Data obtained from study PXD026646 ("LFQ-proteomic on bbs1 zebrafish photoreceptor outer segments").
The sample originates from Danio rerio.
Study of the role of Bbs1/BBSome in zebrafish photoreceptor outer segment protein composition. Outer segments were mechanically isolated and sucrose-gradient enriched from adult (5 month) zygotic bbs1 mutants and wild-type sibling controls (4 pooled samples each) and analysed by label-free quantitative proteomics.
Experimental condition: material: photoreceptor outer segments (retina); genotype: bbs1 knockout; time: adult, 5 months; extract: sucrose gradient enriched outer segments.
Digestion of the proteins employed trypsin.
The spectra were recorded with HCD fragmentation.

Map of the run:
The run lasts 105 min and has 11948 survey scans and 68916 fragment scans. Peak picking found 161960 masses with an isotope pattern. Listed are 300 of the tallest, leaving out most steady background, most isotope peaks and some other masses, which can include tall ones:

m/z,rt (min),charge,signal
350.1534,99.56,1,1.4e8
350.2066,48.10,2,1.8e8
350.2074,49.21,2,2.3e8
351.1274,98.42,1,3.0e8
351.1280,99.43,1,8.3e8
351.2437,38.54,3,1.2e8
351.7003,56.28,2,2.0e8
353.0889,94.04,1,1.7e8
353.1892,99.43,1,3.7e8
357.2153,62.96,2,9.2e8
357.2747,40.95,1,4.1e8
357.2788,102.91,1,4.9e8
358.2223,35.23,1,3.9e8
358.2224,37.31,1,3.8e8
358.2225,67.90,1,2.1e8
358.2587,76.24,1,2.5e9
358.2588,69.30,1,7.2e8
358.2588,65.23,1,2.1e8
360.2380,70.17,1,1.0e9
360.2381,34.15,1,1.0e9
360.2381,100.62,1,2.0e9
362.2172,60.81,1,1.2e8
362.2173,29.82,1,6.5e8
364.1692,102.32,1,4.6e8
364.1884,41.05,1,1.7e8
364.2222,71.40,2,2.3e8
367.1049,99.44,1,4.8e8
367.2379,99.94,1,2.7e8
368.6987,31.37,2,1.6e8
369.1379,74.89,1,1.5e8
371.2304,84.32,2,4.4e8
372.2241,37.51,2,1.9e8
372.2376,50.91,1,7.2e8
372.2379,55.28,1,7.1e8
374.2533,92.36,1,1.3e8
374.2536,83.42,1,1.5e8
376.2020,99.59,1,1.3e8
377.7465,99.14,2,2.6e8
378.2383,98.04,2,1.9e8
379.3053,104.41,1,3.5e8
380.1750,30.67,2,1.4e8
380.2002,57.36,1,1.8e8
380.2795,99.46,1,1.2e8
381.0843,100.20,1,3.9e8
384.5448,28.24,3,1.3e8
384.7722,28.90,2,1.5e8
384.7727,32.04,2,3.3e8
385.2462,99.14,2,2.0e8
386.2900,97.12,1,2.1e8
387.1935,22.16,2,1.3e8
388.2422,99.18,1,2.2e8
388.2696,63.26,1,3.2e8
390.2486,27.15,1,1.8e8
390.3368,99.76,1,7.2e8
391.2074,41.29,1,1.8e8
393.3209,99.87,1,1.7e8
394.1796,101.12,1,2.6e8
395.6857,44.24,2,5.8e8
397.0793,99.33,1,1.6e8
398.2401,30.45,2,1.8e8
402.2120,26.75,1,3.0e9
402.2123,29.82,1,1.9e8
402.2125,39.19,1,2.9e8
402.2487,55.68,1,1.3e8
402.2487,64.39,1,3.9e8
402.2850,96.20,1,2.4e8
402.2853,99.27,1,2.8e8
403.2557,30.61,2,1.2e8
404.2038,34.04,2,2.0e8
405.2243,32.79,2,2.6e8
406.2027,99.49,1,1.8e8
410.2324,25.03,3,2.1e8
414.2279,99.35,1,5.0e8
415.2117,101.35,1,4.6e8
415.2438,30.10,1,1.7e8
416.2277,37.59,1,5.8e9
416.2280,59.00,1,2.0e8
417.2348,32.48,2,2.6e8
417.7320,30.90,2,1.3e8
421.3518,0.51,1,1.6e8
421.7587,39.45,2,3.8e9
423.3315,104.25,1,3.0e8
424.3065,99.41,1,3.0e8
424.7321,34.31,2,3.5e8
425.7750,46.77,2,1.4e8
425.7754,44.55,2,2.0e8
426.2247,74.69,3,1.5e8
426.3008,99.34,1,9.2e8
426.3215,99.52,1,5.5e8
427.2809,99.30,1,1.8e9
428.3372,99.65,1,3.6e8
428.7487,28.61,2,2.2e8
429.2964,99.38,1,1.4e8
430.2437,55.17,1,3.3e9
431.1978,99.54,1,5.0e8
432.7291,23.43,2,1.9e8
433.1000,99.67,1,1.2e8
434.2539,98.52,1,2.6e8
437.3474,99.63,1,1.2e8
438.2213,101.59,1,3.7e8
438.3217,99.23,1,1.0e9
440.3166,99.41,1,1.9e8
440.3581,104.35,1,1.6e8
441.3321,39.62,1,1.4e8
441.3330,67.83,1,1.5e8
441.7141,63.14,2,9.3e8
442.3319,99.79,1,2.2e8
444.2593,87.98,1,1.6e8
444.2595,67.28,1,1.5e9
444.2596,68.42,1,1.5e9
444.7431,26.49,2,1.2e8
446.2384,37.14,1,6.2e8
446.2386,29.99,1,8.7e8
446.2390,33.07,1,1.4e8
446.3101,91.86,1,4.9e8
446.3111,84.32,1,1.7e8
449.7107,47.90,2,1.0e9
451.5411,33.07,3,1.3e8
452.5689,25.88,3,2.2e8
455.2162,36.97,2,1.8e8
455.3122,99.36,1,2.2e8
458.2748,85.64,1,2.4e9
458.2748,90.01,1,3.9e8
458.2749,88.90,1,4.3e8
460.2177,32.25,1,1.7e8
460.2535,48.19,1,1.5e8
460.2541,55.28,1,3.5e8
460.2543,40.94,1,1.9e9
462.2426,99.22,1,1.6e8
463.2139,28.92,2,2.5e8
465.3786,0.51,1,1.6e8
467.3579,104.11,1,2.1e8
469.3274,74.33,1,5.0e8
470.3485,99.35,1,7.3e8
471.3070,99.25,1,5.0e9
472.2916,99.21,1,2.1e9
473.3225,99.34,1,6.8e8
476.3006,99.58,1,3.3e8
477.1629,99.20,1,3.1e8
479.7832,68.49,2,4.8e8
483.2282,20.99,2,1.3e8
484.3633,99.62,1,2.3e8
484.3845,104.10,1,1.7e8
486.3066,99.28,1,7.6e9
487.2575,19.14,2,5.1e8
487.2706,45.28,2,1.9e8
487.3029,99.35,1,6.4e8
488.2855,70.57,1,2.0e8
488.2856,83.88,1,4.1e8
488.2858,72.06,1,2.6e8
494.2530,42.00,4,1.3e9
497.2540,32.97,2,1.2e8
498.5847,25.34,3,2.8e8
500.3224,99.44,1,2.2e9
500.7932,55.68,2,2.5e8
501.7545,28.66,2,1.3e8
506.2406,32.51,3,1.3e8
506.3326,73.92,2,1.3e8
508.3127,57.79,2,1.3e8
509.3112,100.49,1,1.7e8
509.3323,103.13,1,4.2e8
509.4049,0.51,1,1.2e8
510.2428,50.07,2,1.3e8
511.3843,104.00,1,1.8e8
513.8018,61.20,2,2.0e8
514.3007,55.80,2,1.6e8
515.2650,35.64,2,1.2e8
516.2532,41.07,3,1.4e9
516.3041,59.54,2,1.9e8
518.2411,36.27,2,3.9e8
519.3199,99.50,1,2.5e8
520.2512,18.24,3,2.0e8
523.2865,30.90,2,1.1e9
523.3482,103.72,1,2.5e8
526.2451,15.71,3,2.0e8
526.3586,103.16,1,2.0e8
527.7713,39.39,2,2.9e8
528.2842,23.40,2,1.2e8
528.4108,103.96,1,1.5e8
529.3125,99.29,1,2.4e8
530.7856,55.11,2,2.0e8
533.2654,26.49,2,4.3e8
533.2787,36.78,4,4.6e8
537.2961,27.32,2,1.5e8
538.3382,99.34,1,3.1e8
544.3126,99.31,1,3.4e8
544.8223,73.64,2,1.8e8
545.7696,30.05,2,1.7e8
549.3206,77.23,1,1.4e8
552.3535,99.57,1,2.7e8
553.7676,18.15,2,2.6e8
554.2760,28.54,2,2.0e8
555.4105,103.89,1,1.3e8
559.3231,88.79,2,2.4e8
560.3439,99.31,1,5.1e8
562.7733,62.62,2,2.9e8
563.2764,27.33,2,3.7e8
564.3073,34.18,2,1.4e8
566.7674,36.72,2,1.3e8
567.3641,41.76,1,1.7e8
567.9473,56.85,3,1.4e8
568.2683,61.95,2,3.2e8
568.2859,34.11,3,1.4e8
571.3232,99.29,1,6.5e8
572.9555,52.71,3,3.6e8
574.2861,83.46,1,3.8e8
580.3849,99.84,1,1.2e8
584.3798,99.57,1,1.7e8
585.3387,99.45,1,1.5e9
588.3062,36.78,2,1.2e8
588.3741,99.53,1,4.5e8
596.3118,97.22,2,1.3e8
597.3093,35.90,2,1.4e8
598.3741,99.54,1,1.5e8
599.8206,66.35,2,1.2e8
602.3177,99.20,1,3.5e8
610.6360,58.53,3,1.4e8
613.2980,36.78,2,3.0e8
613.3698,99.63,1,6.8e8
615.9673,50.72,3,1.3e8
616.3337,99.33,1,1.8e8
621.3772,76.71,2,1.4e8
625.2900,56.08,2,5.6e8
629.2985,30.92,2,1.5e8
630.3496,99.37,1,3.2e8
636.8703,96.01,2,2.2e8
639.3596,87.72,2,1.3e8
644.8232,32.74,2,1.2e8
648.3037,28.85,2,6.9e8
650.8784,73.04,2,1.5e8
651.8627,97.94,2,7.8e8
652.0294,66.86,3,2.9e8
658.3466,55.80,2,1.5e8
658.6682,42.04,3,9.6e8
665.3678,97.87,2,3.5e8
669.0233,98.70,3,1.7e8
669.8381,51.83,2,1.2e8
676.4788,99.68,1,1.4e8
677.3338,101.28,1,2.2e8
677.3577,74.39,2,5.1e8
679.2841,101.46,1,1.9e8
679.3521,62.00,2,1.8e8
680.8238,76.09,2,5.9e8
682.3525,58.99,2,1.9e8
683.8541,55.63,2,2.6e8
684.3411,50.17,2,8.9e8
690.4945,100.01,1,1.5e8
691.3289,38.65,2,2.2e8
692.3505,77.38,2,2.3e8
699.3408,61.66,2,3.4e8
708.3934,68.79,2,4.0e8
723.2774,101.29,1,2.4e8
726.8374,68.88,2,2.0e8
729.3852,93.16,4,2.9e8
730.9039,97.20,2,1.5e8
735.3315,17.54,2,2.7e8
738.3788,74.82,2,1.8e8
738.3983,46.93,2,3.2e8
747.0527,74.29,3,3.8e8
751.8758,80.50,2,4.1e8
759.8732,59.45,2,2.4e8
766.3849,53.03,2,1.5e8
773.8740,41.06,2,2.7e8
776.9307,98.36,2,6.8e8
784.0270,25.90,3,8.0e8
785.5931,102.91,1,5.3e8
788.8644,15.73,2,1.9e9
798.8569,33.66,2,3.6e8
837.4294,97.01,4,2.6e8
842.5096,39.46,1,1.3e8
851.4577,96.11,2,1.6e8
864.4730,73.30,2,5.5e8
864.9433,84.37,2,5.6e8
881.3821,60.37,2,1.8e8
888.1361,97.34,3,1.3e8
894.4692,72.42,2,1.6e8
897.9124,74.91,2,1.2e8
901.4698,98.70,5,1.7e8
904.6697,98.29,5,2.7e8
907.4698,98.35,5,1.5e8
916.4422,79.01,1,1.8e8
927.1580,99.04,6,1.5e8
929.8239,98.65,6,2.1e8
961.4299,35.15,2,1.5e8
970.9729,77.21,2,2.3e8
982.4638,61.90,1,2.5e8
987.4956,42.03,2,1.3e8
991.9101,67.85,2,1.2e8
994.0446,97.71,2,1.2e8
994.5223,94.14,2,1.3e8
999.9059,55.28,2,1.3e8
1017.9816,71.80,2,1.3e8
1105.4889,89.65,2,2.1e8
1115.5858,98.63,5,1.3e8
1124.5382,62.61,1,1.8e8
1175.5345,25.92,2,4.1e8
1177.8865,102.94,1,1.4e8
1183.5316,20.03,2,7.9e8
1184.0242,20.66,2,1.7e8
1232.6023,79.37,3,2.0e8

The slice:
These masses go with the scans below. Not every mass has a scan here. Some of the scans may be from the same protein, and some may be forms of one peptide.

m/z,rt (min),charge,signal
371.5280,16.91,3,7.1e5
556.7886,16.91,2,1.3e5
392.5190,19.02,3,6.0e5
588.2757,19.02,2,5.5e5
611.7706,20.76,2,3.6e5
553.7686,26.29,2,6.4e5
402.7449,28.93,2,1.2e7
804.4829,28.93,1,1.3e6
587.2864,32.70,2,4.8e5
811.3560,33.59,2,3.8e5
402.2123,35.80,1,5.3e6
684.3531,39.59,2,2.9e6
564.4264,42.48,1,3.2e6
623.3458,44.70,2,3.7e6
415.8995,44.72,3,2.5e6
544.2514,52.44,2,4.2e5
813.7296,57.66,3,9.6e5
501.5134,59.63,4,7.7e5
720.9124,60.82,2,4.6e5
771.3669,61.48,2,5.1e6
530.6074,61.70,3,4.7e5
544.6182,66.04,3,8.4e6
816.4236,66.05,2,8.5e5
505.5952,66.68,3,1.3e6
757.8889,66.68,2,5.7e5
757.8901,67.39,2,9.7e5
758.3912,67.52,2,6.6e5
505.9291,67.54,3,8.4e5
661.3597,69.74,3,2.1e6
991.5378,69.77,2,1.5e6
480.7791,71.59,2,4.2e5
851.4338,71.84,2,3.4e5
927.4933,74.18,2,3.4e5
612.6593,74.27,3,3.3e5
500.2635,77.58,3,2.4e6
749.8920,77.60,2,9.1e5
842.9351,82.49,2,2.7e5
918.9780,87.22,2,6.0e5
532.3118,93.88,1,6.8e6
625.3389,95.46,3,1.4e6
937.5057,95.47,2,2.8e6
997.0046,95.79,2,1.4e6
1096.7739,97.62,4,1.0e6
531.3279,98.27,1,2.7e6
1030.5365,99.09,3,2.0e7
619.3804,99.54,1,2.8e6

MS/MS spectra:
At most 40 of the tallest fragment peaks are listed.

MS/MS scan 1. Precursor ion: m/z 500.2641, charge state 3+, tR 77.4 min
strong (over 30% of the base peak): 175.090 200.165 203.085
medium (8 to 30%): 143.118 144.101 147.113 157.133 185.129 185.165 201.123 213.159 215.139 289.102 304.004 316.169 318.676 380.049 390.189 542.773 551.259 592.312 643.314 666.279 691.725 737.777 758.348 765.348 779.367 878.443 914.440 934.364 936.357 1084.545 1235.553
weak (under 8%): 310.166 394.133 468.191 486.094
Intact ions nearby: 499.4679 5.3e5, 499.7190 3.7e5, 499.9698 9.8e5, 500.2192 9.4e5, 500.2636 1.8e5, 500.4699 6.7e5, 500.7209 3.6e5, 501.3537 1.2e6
Possible peptides:
* MALVGLGVDHDMLK (99%)
Source protein: Cytochrome b-c1 complex subunit 2, mitochondrial (uqcrc2b, Q6IQ59)
Annotated peaks:
147.113 → y_1
175.090 → a_2
203.085 → b_2
316.169 → b_3
542.773 → y_10++
592.312 → y_11++
758.348 → y_6
914.440 → y_8
1084.545 → y_10

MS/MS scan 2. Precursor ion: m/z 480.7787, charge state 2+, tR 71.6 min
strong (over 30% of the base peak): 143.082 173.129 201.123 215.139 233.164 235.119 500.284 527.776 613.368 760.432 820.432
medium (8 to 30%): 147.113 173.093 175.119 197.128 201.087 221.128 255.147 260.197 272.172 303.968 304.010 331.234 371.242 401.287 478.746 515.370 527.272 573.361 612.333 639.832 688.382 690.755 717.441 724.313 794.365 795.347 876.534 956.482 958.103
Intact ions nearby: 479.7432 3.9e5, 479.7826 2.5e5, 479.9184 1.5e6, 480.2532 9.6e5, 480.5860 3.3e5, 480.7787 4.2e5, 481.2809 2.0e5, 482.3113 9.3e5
Possible peptides:
* SIFIEVPR (98%)
Source protein: long-chain-fatty-acid--CoA ligase (acsl3a, Q1LVA8)
Annotated peaks:
173.129 → a_2
175.119 → y_1
201.123 → b_2
255.147 → y_2-NH3
272.172 → y_2
371.242 → y_3
500.284 → y_4
613.368 → y_5
760.432 → y_6

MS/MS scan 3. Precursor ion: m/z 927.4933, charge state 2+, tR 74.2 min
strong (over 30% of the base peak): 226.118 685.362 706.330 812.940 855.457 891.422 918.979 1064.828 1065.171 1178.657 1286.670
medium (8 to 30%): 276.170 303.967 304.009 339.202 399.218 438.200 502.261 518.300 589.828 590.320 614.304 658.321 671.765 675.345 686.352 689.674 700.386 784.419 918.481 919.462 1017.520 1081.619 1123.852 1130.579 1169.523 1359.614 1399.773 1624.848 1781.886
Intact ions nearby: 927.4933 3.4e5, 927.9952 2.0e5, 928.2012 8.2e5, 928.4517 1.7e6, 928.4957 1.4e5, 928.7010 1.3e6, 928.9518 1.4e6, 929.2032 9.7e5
Possible peptides:
* QTPQIGVIEDLHAAAYK (90%)
Source protein: Cytochrome b-c1 complex subunit 2, mitochondrial (uqcrc2b, Q6IQ59)
Annotated peaks:
339.202 → internal-PQI
438.200 → b_4-NH3
700.386 → y_13++
812.940 → y_15++
918.481 → precursor-H2O++
918.979 → precursor-NH3++
1017.520 → y_9
1130.579 → y_10
1286.670 → y_12
1399.773 → y_13
1624.848 → y_15

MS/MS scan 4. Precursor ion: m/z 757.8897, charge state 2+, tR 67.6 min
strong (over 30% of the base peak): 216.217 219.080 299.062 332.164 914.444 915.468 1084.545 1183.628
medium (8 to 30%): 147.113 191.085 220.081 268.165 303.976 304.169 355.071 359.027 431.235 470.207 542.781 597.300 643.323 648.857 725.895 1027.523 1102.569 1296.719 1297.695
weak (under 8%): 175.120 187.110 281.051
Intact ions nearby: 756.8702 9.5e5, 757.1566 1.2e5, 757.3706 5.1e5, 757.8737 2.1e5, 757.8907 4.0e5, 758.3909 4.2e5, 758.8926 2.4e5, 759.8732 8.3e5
Relative to scan 1, this peptide measures about 15.99 Da heavier. Shared peaks include scan 1's y_1, y_8, y_10 and y_10++. Moved by the same mass: that scan's b_2 to 219.080, b_3 to 332.164.
Possible peptides:
* M(ox)ALVGLGVDHDMLK (99%)
Source protein: Cytochrome b-c1 complex subunit 2, mitochondrial (uqcrc2b, Q6IQ59)
Annotated peaks:
147.113 → y_1
191.085 → a_2
219.080 → b_2
268.165 → b_3-CH4SO
304.169 → a_3
332.164 → b_3
431.235 → b_4
542.781 → y_10++
643.323 → y_5
648.857 → y_12++
725.895 → precursor-CH4SO++
914.444 → y_8
1027.523 → y_9
1084.545 → y_10
1183.628 → y_11
1296.719 → y_12

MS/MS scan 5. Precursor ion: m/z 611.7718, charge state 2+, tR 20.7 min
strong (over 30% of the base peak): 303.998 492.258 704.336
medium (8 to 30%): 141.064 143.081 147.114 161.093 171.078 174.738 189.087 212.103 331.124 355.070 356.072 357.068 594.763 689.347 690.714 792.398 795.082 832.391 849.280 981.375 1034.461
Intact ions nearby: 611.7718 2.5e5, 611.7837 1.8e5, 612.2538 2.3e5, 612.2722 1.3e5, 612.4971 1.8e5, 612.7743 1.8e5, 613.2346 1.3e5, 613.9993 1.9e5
Possible peptides:
* STSDQPDGPYR (85%)
* something unlisted (15%)
Source protein: a variant or close relative of long-chain-fatty-acid--CoA ligase (acsl3a, Q1LVA8)
Annotated peaks:
161.093 → a_2
171.078 → b_2-H2O
189.087 → b_2
331.124 → internal-SDQ
492.258 → y_4
704.336 → y_6
832.391 → y_7
1034.461 → y_9

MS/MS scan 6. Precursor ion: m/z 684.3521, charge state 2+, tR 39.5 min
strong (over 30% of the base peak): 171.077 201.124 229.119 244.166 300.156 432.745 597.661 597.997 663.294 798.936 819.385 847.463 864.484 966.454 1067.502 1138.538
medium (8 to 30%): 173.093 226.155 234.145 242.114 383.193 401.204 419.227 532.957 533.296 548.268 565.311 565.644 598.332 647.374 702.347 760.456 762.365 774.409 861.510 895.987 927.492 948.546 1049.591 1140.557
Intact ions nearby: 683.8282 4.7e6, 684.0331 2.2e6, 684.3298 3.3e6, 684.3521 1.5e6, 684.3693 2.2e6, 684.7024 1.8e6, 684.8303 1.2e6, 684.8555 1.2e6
Possible peptides:
* GSSSTSTLTQAISK (90%)
Source protein: Cytochrome b-c1 complex subunit 2, mitochondrial (uqcrc2b, Q6IQ59)
Annotated peaks:
234.145 → y_2
647.374 → y_6
760.456 → y_7
861.510 → y_8
948.546 → y_9
1049.591 → y_10

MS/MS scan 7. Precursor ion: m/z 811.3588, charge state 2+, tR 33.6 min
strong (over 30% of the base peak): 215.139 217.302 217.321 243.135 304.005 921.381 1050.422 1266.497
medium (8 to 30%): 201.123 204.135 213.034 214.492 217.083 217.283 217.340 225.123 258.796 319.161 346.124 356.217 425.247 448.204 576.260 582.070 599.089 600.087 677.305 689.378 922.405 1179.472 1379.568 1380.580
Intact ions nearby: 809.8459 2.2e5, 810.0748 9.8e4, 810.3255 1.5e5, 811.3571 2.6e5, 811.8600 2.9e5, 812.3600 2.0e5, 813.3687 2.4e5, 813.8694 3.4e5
Possible peptides:
* ELLSEEDETQEDGK (99%)
Source protein: long-chain-fatty-acid--CoA ligase (acsl3a, Q1LVA8)
Annotated peaks:
201.123 → internal-LS
204.135 → y_2
215.139 → a_2
217.083 → internal-SE
225.123 → b_2-H2O
243.135 → b_2
319.161 → y_3
346.124 → internal-SEE
356.217 → b_3
448.204 → y_4
576.260 → y_5
677.305 → y_6
921.381 → y_8
1050.422 → y_9
1179.472 → y_10
1266.497 → y_11
1379.568 → y_12
1380.580 → y_12 13C

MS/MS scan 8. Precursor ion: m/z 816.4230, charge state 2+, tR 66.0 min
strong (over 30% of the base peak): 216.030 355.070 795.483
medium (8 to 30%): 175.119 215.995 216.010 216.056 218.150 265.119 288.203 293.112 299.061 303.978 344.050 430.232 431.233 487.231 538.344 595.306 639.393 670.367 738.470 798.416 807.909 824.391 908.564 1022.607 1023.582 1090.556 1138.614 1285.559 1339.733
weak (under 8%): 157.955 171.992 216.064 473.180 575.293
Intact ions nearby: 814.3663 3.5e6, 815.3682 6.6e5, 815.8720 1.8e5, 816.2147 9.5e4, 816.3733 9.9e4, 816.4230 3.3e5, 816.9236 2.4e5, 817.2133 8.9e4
Possible peptides:
* YETTDNLGVTHLLR (99%)
Source protein: Cytochrome b-c1 complex subunit 2, mitochondrial (uqcrc2b, Q6IQ59)
Annotated peaks:
175.119 → y_1
265.119 → a_2
288.203 → y_2
293.112 → b_2
538.344 → y_4
639.393 → y_5
670.367 → y_12++
738.470 → y_6
795.483 → y_7
807.909 → precursor-NH3++
908.564 → y_8
1022.607 → y_9
1339.733 → y_12

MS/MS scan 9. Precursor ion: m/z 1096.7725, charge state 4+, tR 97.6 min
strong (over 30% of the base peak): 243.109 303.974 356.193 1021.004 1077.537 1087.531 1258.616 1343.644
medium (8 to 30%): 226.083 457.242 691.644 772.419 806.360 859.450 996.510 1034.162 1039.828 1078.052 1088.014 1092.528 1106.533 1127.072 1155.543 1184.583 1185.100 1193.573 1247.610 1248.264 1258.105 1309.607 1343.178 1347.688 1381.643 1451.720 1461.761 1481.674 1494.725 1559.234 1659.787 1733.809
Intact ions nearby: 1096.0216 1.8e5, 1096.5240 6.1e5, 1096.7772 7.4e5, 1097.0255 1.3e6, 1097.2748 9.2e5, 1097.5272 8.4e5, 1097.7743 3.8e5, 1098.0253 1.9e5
Possible peptides:
* NQLTADYLM(ox)SIESSEGLMDVIGTHVLSEGTYHTPEAVTQK with an M+3 precursor (30%)
* NQLTADYLMSIESSEGLM(ox)DVIGTHVLSEGTYHTPEAVTQK with an M+3 precursor (25%)
* something unlisted (45%)
Positional isomers that this scan does not fully resolve.
Source protein: Cytochrome b-c1 complex subunit 2, mitochondrial (uqcrc2b, Q6IQ59), if the peptide is right
Annotated peaks for the first candidate:
226.083 → b_2-NH3
243.109 → b_2
356.193 → b_3
457.242 → b_4
772.419 → y_7
806.360 → b_7

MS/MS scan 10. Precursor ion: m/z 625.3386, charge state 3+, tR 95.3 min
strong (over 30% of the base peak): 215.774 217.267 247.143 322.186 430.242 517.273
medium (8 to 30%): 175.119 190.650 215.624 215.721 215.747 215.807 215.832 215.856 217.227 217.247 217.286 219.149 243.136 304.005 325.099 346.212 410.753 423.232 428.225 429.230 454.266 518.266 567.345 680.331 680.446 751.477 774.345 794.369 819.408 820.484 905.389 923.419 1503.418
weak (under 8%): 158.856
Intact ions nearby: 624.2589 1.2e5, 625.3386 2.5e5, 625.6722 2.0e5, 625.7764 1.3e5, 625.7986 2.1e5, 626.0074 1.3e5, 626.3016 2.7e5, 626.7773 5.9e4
Possible peptides:
* LPSGLVIASLENYSPASR (98%)
Source protein: Cytochrome b-c1 complex subunit 2, mitochondrial (uqcrc2b, Q6IQ59)
Annotated peaks:
175.119 → y_1
215.624 → y_4++
430.242 → y_4
454.266 → internal-PSGLV
517.273 → y_5
567.345 → b_6
680.331 → y_6
680.446 → b_7
751.477 → b_8
794.369 → y_7
820.484 → b_9-H2O
923.419 → y_8

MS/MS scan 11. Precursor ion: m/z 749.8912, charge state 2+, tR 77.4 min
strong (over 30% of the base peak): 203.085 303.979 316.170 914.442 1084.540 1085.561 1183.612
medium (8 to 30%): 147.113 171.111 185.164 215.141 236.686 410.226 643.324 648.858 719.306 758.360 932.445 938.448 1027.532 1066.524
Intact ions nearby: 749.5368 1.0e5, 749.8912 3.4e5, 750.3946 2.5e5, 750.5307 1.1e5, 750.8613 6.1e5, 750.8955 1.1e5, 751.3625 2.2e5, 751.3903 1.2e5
Same neutral mass as scan 1, at another charge and at about the same time. Shared peaks include scan 1's b_2, b_3, y_1, y_6, y_8 and y_10.
Possible peptides:
* MALVGLGVDHDMLK (99%)
Source protein: Cytochrome b-c1 complex subunit 2, mitochondrial (uqcrc2b, Q6IQ59)
Annotated peaks:
147.113 → y_1
171.111 → internal-GL
203.085 → b_2
316.170 → b_3
643.324 → y_5
648.858 → y_12++
758.360 → y_6
914.442 → y_8
1027.532 → y_9
1066.524 → y_10-H2O
1084.540 → y_10
1183.612 → y_11

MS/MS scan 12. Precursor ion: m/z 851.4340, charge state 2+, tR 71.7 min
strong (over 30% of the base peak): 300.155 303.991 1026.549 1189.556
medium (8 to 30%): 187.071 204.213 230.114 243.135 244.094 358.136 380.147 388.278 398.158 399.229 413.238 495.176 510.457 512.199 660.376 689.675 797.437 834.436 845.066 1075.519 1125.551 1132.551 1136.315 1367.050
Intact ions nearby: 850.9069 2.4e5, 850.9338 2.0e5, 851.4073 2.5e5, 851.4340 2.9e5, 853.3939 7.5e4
Possible peptides:
* GEILVGGPSITM(ox)GYYK with an M+1 precursor (90%)
Source protein: long-chain-fatty-acid--CoA ligase (acsl3a, Q1LVA8)
Annotated peaks:
187.071 → b_2
300.155 → b_3
413.238 → b_4
1075.519 → y_9
1125.551 → y_11-CH4SO
1189.556 → y_11

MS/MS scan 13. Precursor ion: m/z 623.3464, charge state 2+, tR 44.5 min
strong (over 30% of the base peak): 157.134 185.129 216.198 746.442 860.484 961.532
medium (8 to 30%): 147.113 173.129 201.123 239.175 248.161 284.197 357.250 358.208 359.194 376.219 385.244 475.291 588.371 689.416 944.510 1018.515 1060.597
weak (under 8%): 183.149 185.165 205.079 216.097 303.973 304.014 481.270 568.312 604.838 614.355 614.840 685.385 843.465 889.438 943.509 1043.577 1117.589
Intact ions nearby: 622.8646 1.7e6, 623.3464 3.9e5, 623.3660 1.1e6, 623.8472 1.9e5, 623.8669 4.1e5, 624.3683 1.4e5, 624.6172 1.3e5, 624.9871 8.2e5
Possible peptides:
* KVDFAAAGEPLK (90%)
Source protein: Cytochrome b-c1 complex subunit 2, mitochondrial (uqcrc2b, Q6IQ59)
Annotated peaks:
147.113 → y_1
357.250 → y_3
614.355 → y_6
614.840 → precursor-NH3++
685.385 → y_7
889.438 → b_9
1018.515 → y_10
1117.589 → y_11
Looks chimeric with: ALVTNGTLVQTK (2+, m/z 622.86): b_2 185.129, y_2 248.161, b_3 284.197, y_3 376.219, b_4 385.244, y_4 475.291, y_5 588.371, y_6 689.416, y_7 746.442, y_8 860.484, y_9 961.532, y_10 1060.597

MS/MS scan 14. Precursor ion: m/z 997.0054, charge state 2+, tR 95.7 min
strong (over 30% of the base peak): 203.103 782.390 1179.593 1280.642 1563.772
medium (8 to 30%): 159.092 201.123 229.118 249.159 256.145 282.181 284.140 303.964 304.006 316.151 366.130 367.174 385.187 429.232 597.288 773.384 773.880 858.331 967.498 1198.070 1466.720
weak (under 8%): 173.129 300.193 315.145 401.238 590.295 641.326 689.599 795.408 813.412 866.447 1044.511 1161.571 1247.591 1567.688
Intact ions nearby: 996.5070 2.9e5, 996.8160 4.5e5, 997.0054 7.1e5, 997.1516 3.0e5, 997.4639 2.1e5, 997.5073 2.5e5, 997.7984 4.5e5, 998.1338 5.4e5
Possible peptides:
* LSVEPWTPDTGLVTDSFK with an M+1 precursor (99%)
Source protein: long-chain-fatty-acid--CoA ligase (acsl3a, Q1LVA8)
Annotated peaks:
159.092 → immonium W
173.129 → a_2
201.123 → b_2
229.118 → internal-VE
256.145 → internal-PW-CO
282.181 → b_3-H2O
284.140 → internal-PW
300.193 → b_3
316.151 → internal-SVE
367.174 → internal-PWT-H2O
385.187 → internal-PWT
401.238 → a_4
429.232 → b_4
590.295 → y_11++
597.288 → y_5
773.384 → y_14-H2O++
773.880 → y_14-NH3++
782.390 → y_14++
795.408 → b_7-H2O
813.412 → b_7
866.447 → y_8
967.498 → y_9
1161.571 → y_11-H2O
1179.593 → y_11
1280.642 → y_12
1466.720 → y_13
1563.772 → y_14

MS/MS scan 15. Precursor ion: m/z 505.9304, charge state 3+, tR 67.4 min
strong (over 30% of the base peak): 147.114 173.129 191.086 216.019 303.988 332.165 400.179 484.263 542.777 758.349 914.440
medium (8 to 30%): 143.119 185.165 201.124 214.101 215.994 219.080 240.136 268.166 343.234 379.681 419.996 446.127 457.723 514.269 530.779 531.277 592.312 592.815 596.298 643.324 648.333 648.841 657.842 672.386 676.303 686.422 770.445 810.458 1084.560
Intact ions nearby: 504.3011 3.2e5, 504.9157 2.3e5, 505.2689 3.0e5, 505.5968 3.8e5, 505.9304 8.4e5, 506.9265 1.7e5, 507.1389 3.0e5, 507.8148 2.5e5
Possible peptides:
* M(ox)ALVGLGVDHDMLK with an M+1 precursor (99%)
Source protein: Cytochrome b-c1 complex subunit 2, mitochondrial (uqcrc2b, Q6IQ59)
Annotated peaks:
147.114 → y_1
191.086 → a_2
219.080 → b_2
268.166 → b_3-CH4SO
332.165 → b_3
379.681 → y_6++
457.723 → y_8++
484.263 → precursor-CH4SO+++
514.269 → y_9++
542.777 → y_10++
592.312 → y_11++
592.815 → y_11++ 13C
643.324 → y_5
758.349 → y_6
914.440 → y_8
1084.560 → y_10

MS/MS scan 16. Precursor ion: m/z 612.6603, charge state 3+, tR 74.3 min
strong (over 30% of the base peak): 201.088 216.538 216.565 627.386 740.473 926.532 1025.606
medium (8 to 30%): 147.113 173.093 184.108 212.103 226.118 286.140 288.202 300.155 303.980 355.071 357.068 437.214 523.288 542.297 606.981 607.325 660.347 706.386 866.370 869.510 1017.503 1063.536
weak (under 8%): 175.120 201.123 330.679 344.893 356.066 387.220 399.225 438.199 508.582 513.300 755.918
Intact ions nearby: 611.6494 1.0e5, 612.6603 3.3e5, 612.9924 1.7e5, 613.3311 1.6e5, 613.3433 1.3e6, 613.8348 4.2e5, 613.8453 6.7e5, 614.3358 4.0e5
Possible peptides:
* QT(-h2o)PQIGVIEDLHAAAYK (40%)
* QTPQIGVIED(-h2o)LHAAAYK (15%)
* QTPQIGVIE(-h2o)DLHAAAYK (5%)
* something unlisted (40%)
Positional isomers that this scan does not fully resolve.
Source protein: Cytochrome b-c1 complex subunit 2, mitochondrial (uqcrc2b, Q6IQ59), if the peptide is right
Annotated peaks for the first candidate:
147.113 → y_1
184.108 → a_2
212.103 → b_2
330.679 → y_6++
387.220 → y_7++
437.214 → b_4
523.288 → y_5
542.297 → y_15+++
606.981 → precursor-NH3+++
607.325 → b_6
660.347 → y_6
706.386 → b_7
1017.503 → y_9
1063.536 → b_10

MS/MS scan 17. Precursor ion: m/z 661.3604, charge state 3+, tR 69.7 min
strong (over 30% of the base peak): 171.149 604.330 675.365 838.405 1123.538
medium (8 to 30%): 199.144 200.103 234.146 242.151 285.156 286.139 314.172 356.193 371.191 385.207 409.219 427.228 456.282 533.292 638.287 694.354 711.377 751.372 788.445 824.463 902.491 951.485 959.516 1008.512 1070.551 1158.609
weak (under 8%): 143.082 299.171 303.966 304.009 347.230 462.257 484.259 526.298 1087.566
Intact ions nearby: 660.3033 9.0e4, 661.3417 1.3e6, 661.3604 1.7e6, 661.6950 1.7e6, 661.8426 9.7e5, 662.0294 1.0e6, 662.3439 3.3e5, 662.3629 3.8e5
Possible peptides:
* AAVGQVNAIAQGNLAAADLSK (99%)
Source protein: Cytochrome b-c1 complex subunit 2, mitochondrial (uqcrc2b, Q6IQ59)
Annotated peaks:
143.082 → b_2
200.103 → internal-AQ
234.146 → y_2
242.151 → b_3
285.156 → internal-VGQ
299.171 → b_4
347.230 → y_3
356.193 → internal-AVGQ
409.219 → b_5-H2O
427.228 → b_5
462.257 → y_4
526.298 → b_6
533.292 → y_5
604.330 → y_6
675.365 → y_7
694.354 → b_8-NH3
711.377 → b_8
788.445 → y_8
824.463 → b_9
902.491 → y_9
959.516 → y_10
1070.551 → y_11-NH3
1087.566 → y_11
1158.609 → y_12
Looks chimeric with: VVDGLSINDFSR (2+, m/z 661.34): b_2 199.144, b_3 314.172, b_4 371.191, y_5 638.287, y_6 751.372, y_7 838.405, y_8 951.485, y_9 1008.512, y_10 1123.538

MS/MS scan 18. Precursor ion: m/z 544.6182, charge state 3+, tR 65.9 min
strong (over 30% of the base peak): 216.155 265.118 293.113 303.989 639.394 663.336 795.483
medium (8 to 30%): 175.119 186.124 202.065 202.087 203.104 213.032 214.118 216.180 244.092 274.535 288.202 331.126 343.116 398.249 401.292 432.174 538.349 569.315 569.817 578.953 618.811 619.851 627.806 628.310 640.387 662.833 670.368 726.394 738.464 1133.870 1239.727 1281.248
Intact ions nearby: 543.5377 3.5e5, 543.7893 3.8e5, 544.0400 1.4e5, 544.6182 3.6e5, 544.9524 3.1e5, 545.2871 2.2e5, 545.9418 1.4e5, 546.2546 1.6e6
Same neutral mass as scan 8, at another charge and at about the same time. Recurring here: scan 8's b_2, y_1, y_2, y_4, y_5, y_6, y_7 and y_12++.
Possible peptides:
* YETTDNLGVTHLLR (99%)
Source protein: Cytochrome b-c1 complex subunit 2, mitochondrial (uqcrc2b, Q6IQ59)
Annotated peaks:
175.119 → y_1
203.104 → internal-TT
265.118 → a_2
288.202 → y_2
293.113 → b_2
331.126 → internal-TDN
398.249 → y_7++
401.292 → y_3
432.174 → internal-TTDN
538.349 → y_4
569.315 → y_10++
569.817 → y_10++ 13C
619.851 → y_11++
639.394 → y_5
670.368 → y_12++
738.464 → y_6
795.483 → y_7

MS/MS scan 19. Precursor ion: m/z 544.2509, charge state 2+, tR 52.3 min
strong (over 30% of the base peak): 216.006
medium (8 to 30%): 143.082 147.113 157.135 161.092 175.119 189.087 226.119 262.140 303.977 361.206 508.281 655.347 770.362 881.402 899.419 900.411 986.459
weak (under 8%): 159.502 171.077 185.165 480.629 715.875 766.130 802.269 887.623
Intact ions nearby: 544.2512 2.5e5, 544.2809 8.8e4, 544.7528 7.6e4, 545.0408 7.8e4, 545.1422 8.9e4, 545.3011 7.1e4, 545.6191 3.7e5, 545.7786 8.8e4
Possible peptides:
* TSEDFFVDK (99%)
Source protein: long-chain-fatty-acid--CoA ligase (acsl3a, Q1LVA8)
Annotated peaks:
147.113 → y_1
161.092 → a_2
171.077 → b_2-H2O
189.087 → b_2
262.140 → y_2
361.206 → y_3
508.281 → y_4
655.347 → y_5
881.402 → y_7-H2O
899.419 → y_7
986.459 → y_8

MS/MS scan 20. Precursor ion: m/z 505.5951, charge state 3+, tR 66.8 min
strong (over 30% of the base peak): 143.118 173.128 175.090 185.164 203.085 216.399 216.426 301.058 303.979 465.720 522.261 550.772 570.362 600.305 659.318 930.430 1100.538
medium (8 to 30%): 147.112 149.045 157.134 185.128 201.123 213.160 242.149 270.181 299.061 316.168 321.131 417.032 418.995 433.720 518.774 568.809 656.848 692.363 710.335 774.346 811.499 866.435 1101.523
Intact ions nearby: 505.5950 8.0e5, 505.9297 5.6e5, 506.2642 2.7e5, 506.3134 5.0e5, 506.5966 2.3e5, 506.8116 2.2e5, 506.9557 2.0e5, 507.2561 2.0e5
Relative to scan 1, the neutral mass is about 15.99 Da heavier. Shared peaks include that scan's b_2, b_3 and y_1. Moved by the same mass, divided by the ion's charge: that scan's y_6 to 774.346, y_8 to 930.430, y_10 to 1100.538, y_10++ to 550.772, y_11++ to 600.305.
Possible peptides:
* MALVGLGVDHDM(ox)LK (99%)
Source protein: Cytochrome b-c1 complex subunit 2, mitochondrial (uqcrc2b, Q6IQ59)
Annotated peaks:
147.112 → y_1
157.134 → internal-AL-CO
175.090 → a_2
185.128 → internal-AL
185.164 → internal-LV-CO
203.085 → b_2
213.160 → internal-LV
270.181 → internal-LVG
316.168 → b_3
433.720 → y_8-CH4SO++
465.720 → y_8++
518.774 → y_10-CH4SO++
522.261 → y_4
550.772 → y_10++
600.305 → y_11++
656.848 → y_12++
659.318 → y_5
692.363 → y_13++
774.346 → y_6
866.435 → y_8-CH4SO
930.430 → y_8
1100.538 → y_10

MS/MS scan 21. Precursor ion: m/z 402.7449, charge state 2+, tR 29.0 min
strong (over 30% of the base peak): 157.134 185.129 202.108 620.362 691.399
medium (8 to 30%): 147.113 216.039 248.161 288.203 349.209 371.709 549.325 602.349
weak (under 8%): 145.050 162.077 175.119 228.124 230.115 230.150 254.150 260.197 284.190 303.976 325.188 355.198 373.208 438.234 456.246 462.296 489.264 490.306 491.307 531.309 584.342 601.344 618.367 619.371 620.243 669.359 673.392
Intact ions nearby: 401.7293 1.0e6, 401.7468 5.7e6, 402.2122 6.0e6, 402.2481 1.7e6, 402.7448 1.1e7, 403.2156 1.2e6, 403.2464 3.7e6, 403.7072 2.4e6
Possible peptides:
* LAASLTTK (99%)
Source protein: Cytochrome b-c1 complex subunit 2, mitochondrial (uqcrc2b, Q6IQ59)
Annotated peaks:
147.113 → y_1
157.134 → a_2
185.129 → b_2
230.115 → internal-AAS
230.150 → y_2-H2O
248.161 → y_2
325.188 → b_4-H2O
349.209 → y_3
373.208 → internal-ASLT
462.296 → y_4
531.309 → y_5-H2O
549.325 → y_5
602.349 → y_6-H2O
620.362 → y_6
673.392 → y_7-H2O
691.399 → y_7

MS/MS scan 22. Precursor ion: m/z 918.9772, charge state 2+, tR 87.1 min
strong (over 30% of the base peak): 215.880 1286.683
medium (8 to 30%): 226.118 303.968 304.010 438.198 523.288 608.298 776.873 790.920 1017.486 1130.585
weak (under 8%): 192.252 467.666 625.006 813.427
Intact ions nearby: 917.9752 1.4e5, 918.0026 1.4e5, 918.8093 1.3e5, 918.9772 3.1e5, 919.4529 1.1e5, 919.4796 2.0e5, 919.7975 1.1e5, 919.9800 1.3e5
Possible peptides:
* (pyro)-QTPQIGVIEDLHAAAYK (90%)
Source protein: Cytochrome b-c1 complex subunit 2, mitochondrial (uqcrc2b, Q6IQ59)
Annotated peaks:
438.198 → b_4
523.288 → y_5
608.298 → b_6
1017.486 → y_9
1130.585 → y_10
1286.683 → y_12

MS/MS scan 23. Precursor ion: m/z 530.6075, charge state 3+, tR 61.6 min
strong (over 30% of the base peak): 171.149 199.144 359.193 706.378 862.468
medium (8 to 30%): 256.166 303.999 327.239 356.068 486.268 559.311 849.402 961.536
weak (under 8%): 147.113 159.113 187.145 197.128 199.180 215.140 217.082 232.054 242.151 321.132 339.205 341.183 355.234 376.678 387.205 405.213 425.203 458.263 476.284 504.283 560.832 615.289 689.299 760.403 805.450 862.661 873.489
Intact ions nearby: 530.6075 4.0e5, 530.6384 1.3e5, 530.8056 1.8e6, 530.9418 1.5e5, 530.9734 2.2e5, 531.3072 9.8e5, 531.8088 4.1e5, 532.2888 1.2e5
Possible peptides:
* TDIQIAVPHGYYGR (90%)
Source protein: Deoxyuridine 5'-triphosphate nucleotidohydrolase (dut, A0A8M9P120)
Annotated peaks:
217.082 → b_2
376.678 → y_6++
425.203 → y_7++
615.289 → y_5
849.402 → y_7
Looks chimeric with: VVGVFTVPDK (2+, m/z 530.81): y_1 147.113, b_2 199.144, b_3 256.166, b_4 355.234, y_3 359.193, y_4 458.263, y_5 559.311, y_6 706.378, y_7 805.450, y_8 862.468, y_9 961.536

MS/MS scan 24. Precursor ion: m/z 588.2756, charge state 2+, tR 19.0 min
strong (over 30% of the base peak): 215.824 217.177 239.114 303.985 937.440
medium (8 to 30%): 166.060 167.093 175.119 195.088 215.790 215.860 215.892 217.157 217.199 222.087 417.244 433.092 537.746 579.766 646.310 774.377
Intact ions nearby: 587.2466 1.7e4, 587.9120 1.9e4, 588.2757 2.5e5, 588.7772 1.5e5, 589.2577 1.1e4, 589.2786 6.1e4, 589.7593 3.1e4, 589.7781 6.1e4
Possible peptides:
* THYQNDIER (99%)
Source protein: long-chain-fatty-acid--CoA ligase (acsl3a, Q1LVA8)
Annotated peaks:
175.119 → y_1
239.114 → b_2
417.244 → y_3
537.746 → y_8++
579.766 → precursor-NH3++
646.310 → y_5
774.377 → y_6
937.440 → y_7

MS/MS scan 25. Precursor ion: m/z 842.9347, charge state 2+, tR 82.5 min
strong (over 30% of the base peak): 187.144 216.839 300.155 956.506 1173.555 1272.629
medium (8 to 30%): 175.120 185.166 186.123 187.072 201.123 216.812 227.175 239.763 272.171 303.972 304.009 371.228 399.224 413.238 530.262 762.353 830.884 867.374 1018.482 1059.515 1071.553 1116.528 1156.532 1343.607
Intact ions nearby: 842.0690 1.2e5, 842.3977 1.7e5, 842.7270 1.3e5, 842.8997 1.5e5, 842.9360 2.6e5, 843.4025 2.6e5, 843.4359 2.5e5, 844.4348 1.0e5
Possible peptides:
* GEILVGGPSITMGYYK (99%)
Source protein: long-chain-fatty-acid--CoA ligase (acsl3a, Q1LVA8)
Annotated peaks:
187.072 → b_2
201.123 → internal-SI
227.175 → internal-IL
300.155 → b_3
399.224 → internal-PSIT
413.238 → b_4
530.262 → y_4
762.353 → y_6
1059.515 → y_9
1116.528 → y_10
1156.532 → y_11-NH3
1173.555 → y_11
1272.629 → y_12

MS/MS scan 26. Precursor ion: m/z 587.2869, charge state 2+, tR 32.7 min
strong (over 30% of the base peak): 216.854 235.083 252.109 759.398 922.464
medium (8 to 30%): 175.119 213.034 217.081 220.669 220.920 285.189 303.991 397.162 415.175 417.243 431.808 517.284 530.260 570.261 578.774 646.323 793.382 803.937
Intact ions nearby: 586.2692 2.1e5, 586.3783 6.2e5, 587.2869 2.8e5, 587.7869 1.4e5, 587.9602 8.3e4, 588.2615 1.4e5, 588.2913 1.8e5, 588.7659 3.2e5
Possible peptides:
* NHYLNDIER (99%)
Source protein: a variant or close relative of long-chain-fatty-acid--CoA ligase (acsl3a, Q1LVA8)
Annotated peaks:
175.119 → y_1
235.083 → b_2-NH3
252.109 → b_2
397.162 → b_3-H2O
415.175 → b_3
417.243 → y_3
530.260 → y_8++
578.774 → precursor-NH3++
646.323 → y_5
759.398 → y_6
922.464 → y_7

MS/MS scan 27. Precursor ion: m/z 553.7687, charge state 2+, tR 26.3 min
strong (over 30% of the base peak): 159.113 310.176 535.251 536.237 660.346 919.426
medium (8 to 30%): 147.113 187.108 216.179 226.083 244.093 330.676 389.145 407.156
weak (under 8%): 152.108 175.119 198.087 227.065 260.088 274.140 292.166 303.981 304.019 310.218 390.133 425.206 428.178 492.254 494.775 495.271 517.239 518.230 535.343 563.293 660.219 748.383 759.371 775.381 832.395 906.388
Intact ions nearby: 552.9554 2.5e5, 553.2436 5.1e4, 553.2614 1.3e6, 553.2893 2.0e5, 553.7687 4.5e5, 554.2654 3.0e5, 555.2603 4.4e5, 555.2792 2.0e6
Possible peptides:
* SVSGDPAGPYR with an M+1 precursor (99%)
Source protein: long-chain-fatty-acid--CoA ligase (acsl3a, Q1LVA8)
Annotated peaks:
159.113 → a_2
175.119 → y_1
187.108 → b_2
260.088 → internal-SGD
274.140 → b_3
330.676 → y_6++
428.178 → b_5-H2O
492.254 → y_4
563.293 → y_5
660.346 → y_6
775.381 → y_7
832.395 → y_8
919.426 → y_9

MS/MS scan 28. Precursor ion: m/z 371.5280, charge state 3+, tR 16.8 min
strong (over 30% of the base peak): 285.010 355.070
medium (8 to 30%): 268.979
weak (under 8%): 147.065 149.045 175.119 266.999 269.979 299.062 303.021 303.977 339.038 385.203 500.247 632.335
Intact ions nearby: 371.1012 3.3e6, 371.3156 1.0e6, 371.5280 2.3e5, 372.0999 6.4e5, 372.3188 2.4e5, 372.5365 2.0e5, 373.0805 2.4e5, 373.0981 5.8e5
Possible peptides:
* LTEHATTPSR (90%)
Source protein: Deoxyuridine 5'-triphosphate nucleotidohydrolase (dut, A0A8M9P120)
Annotated peaks:
175.119 → y_1
385.203 → y_7++
500.247 → y_9++
632.335 → y_6

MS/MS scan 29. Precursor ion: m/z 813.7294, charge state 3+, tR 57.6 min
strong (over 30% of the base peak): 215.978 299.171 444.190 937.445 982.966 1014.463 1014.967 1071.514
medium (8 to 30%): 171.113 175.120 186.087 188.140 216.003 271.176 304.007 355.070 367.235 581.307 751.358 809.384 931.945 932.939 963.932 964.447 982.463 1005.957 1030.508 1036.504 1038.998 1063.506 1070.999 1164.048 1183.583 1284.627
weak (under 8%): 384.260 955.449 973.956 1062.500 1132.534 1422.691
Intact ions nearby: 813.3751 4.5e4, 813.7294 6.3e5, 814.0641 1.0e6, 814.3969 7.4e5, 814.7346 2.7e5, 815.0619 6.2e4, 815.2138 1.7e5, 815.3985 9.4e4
Possible peptides:
* IGQITTEQM(ox)HTFVQNNFTSAR (99%)
Source protein: Cytochrome b-c1 complex subunit 2, mitochondrial (uqcrc2b, Q6IQ59)
Annotated peaks:
171.113 → b_2
175.120 → y_1
186.087 → internal-GQ
271.176 → a_3
299.171 → b_3
581.307 → y_5
809.384 → y_7
931.945 → y_16-CH4SO++
937.445 → y_8
963.932 → y_16++
982.463 → y_17-CH4SO++
982.966 → y_17-CH4SO++ 13C
1005.957 → y_17-NH3++
1014.463 → y_17++
1014.967 → y_17++ 13C
1036.504 → y_9
1062.500 → y_18-NH3++
1070.999 → y_18++
1183.583 → y_10
1284.627 → y_11

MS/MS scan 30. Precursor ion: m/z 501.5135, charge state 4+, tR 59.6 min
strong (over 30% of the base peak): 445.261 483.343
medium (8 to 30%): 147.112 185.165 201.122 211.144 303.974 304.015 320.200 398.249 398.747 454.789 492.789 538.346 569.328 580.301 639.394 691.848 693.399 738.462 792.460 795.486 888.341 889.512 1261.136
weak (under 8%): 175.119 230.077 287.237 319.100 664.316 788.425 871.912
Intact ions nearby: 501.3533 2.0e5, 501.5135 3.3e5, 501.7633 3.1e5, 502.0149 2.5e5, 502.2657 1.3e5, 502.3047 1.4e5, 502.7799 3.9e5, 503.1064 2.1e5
Against scan 18, this peptide measures about 371.19 Da heavier. Shared peaks include that scan's y_1, y_4, y_5, y_6, y_7, y_7++ and y_10++. Moved by the same mass: that scan's b_2 to 664.316 (b_6 here).
Possible peptides:
* AGSRYETTDNLGVTHLLR (90%)
Source protein: Cytochrome b-c1 complex subunit 2, mitochondrial (uqcrc2b, Q6IQ59)
Annotated peaks:
175.119 → y_1
320.200 → y_5++
398.249 → y_7++
454.789 → y_8++
538.346 → y_4
569.328 → y_10++
639.394 → y_5
664.316 → b_6
738.462 → y_6
795.486 → y_7

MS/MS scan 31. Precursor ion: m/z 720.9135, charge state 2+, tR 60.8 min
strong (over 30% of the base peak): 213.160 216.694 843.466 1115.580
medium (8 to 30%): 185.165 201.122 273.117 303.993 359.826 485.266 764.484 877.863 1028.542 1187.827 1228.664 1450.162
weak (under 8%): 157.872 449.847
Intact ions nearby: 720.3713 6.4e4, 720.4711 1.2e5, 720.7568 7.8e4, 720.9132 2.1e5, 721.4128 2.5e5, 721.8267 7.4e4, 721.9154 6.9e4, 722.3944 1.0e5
Possible peptides:
* VLLSGGAPLSAATQR (90%)
Source protein: long-chain-fatty-acid--CoA ligase (acsl3a, Q1LVA8)
Annotated peaks:
185.165 → a_2
201.122 → internal-LS
213.160 → b_2
273.117 → internal-SGGA
843.466 → y_8
1028.542 → y_11
1115.580 → y_12
1228.664 → y_13

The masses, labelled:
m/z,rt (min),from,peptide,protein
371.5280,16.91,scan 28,LTEHATTPSR,dut
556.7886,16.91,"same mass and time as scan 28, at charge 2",LTEHATTPSR,dut
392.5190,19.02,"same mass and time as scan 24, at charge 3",THYQNDIER,acsl3a
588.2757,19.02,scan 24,THYQNDIER,acsl3a
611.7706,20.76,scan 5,STSDQPDGPYR,a variant or close relative of acsl3a
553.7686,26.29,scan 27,SVSGDPAGPYR with an M+1 precursor,acsl3a
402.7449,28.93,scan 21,LAASLTTK,uqcrc2b
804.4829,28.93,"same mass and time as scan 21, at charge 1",LAASLTTK,uqcrc2b
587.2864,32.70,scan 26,NHYLNDIER,a variant or close relative of acsl3a
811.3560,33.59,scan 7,ELLSEEDETQEDGK,acsl3a
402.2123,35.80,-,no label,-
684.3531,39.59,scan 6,GSSSTSTLTQAISK,uqcrc2b
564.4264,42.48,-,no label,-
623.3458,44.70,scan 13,KVDFAAAGEPLK,uqcrc2b
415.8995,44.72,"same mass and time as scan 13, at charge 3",KVDFAAAGEPLK,uqcrc2b
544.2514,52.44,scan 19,TSEDFFVDK,acsl3a
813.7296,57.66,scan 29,IGQITTEQM(ox)HTFVQNNFTSAR,uqcrc2b
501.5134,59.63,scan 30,AGSRYETTDNLGVTHLLR,uqcrc2b
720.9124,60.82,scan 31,VLLSGGAPLSAATQR,acsl3a
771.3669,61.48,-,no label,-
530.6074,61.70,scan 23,TDIQIAVPHGYYGR,dut
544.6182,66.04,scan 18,YETTDNLGVTHLLR,uqcrc2b
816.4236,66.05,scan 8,YETTDNLGVTHLLR,uqcrc2b
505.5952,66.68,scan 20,MALVGLGVDHDM(ox)LK,uqcrc2b
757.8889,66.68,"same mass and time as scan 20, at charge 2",MALVGLGVDHDM(ox)LK,uqcrc2b
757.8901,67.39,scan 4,M(ox)ALVGLGVDHDMLK,uqcrc2b
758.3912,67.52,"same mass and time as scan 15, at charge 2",M(ox)ALVGLGVDHDMLK with an M+1 precursor,uqcrc2b
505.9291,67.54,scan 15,M(ox)ALVGLGVDHDMLK with an M+1 precursor,uqcrc2b
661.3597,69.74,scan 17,AAVGQVNAIAQGNLAAADLSK,uqcrc2b
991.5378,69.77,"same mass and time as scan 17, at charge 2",AAVGQVNAIAQGNLAAADLSK,uqcrc2b
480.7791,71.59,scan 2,SIFIEVPR,acsl3a
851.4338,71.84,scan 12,GEILVGGPSITM(ox)GYYK with an M+1 precursor,acsl3a
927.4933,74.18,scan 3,QTPQIGVIEDLHAAAYK,uqcrc2b
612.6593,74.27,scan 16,QT(-h2o)PQIGVIEDLHAAAYK (only a guess),"uqcrc2b, if the peptide is right"
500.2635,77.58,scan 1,MALVGLGVDHDMLK,uqcrc2b
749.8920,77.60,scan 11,MALVGLGVDHDMLK,uqcrc2b
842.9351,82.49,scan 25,GEILVGGPSITMGYYK,acsl3a
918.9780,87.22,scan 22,(pyro)-QTPQIGVIEDLHAAAYK,uqcrc2b
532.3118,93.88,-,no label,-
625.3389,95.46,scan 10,LPSGLVIASLENYSPASR,uqcrc2b
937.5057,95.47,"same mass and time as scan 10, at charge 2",LPSGLVIASLENYSPASR,uqcrc2b
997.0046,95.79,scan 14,LSVEPWTPDTGLVTDSFK with an M+1 precursor,acsl3a
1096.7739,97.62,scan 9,NQLTADYLM(ox)SIESSEGLMDVIGTHVLSEGTYHTPEAVTQK with an M+3 precursor (only a guess),"uqcrc2b, if the peptide is right"
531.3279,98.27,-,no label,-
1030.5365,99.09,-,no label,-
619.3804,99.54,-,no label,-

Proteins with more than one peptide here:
- Scans 1, 3, 4, 6, 8, 10, 11, 13, 15, 17, 18, 20, 21, 22, 29 and 30: 10 peptides of Cytochrome b-c1 complex subunit 2, mitochondrial (uqcrc2b, Q6IQ59). These scans cover residues 22-33, 44-61, 68-93, 168-184, 198-232, 303-316 and 354-374 of its 454 residues. Scans 9 and 16 may belong here too.
- Scans 2, 5, 7, 12, 14, 19, 24, 25, 26, 27 and 31: 10 peptides of long-chain-fatty-acid--CoA ligase (acsl3a, Q1LVA8) or of its close relatives.
- Scans 23 and 28: 2 peptides of Deoxyuridine 5'-triphosphate nucleotidohydrolase (dut, A0A8M9P120). These scans cover residues 35-44 and 72-85 of its 168 residues.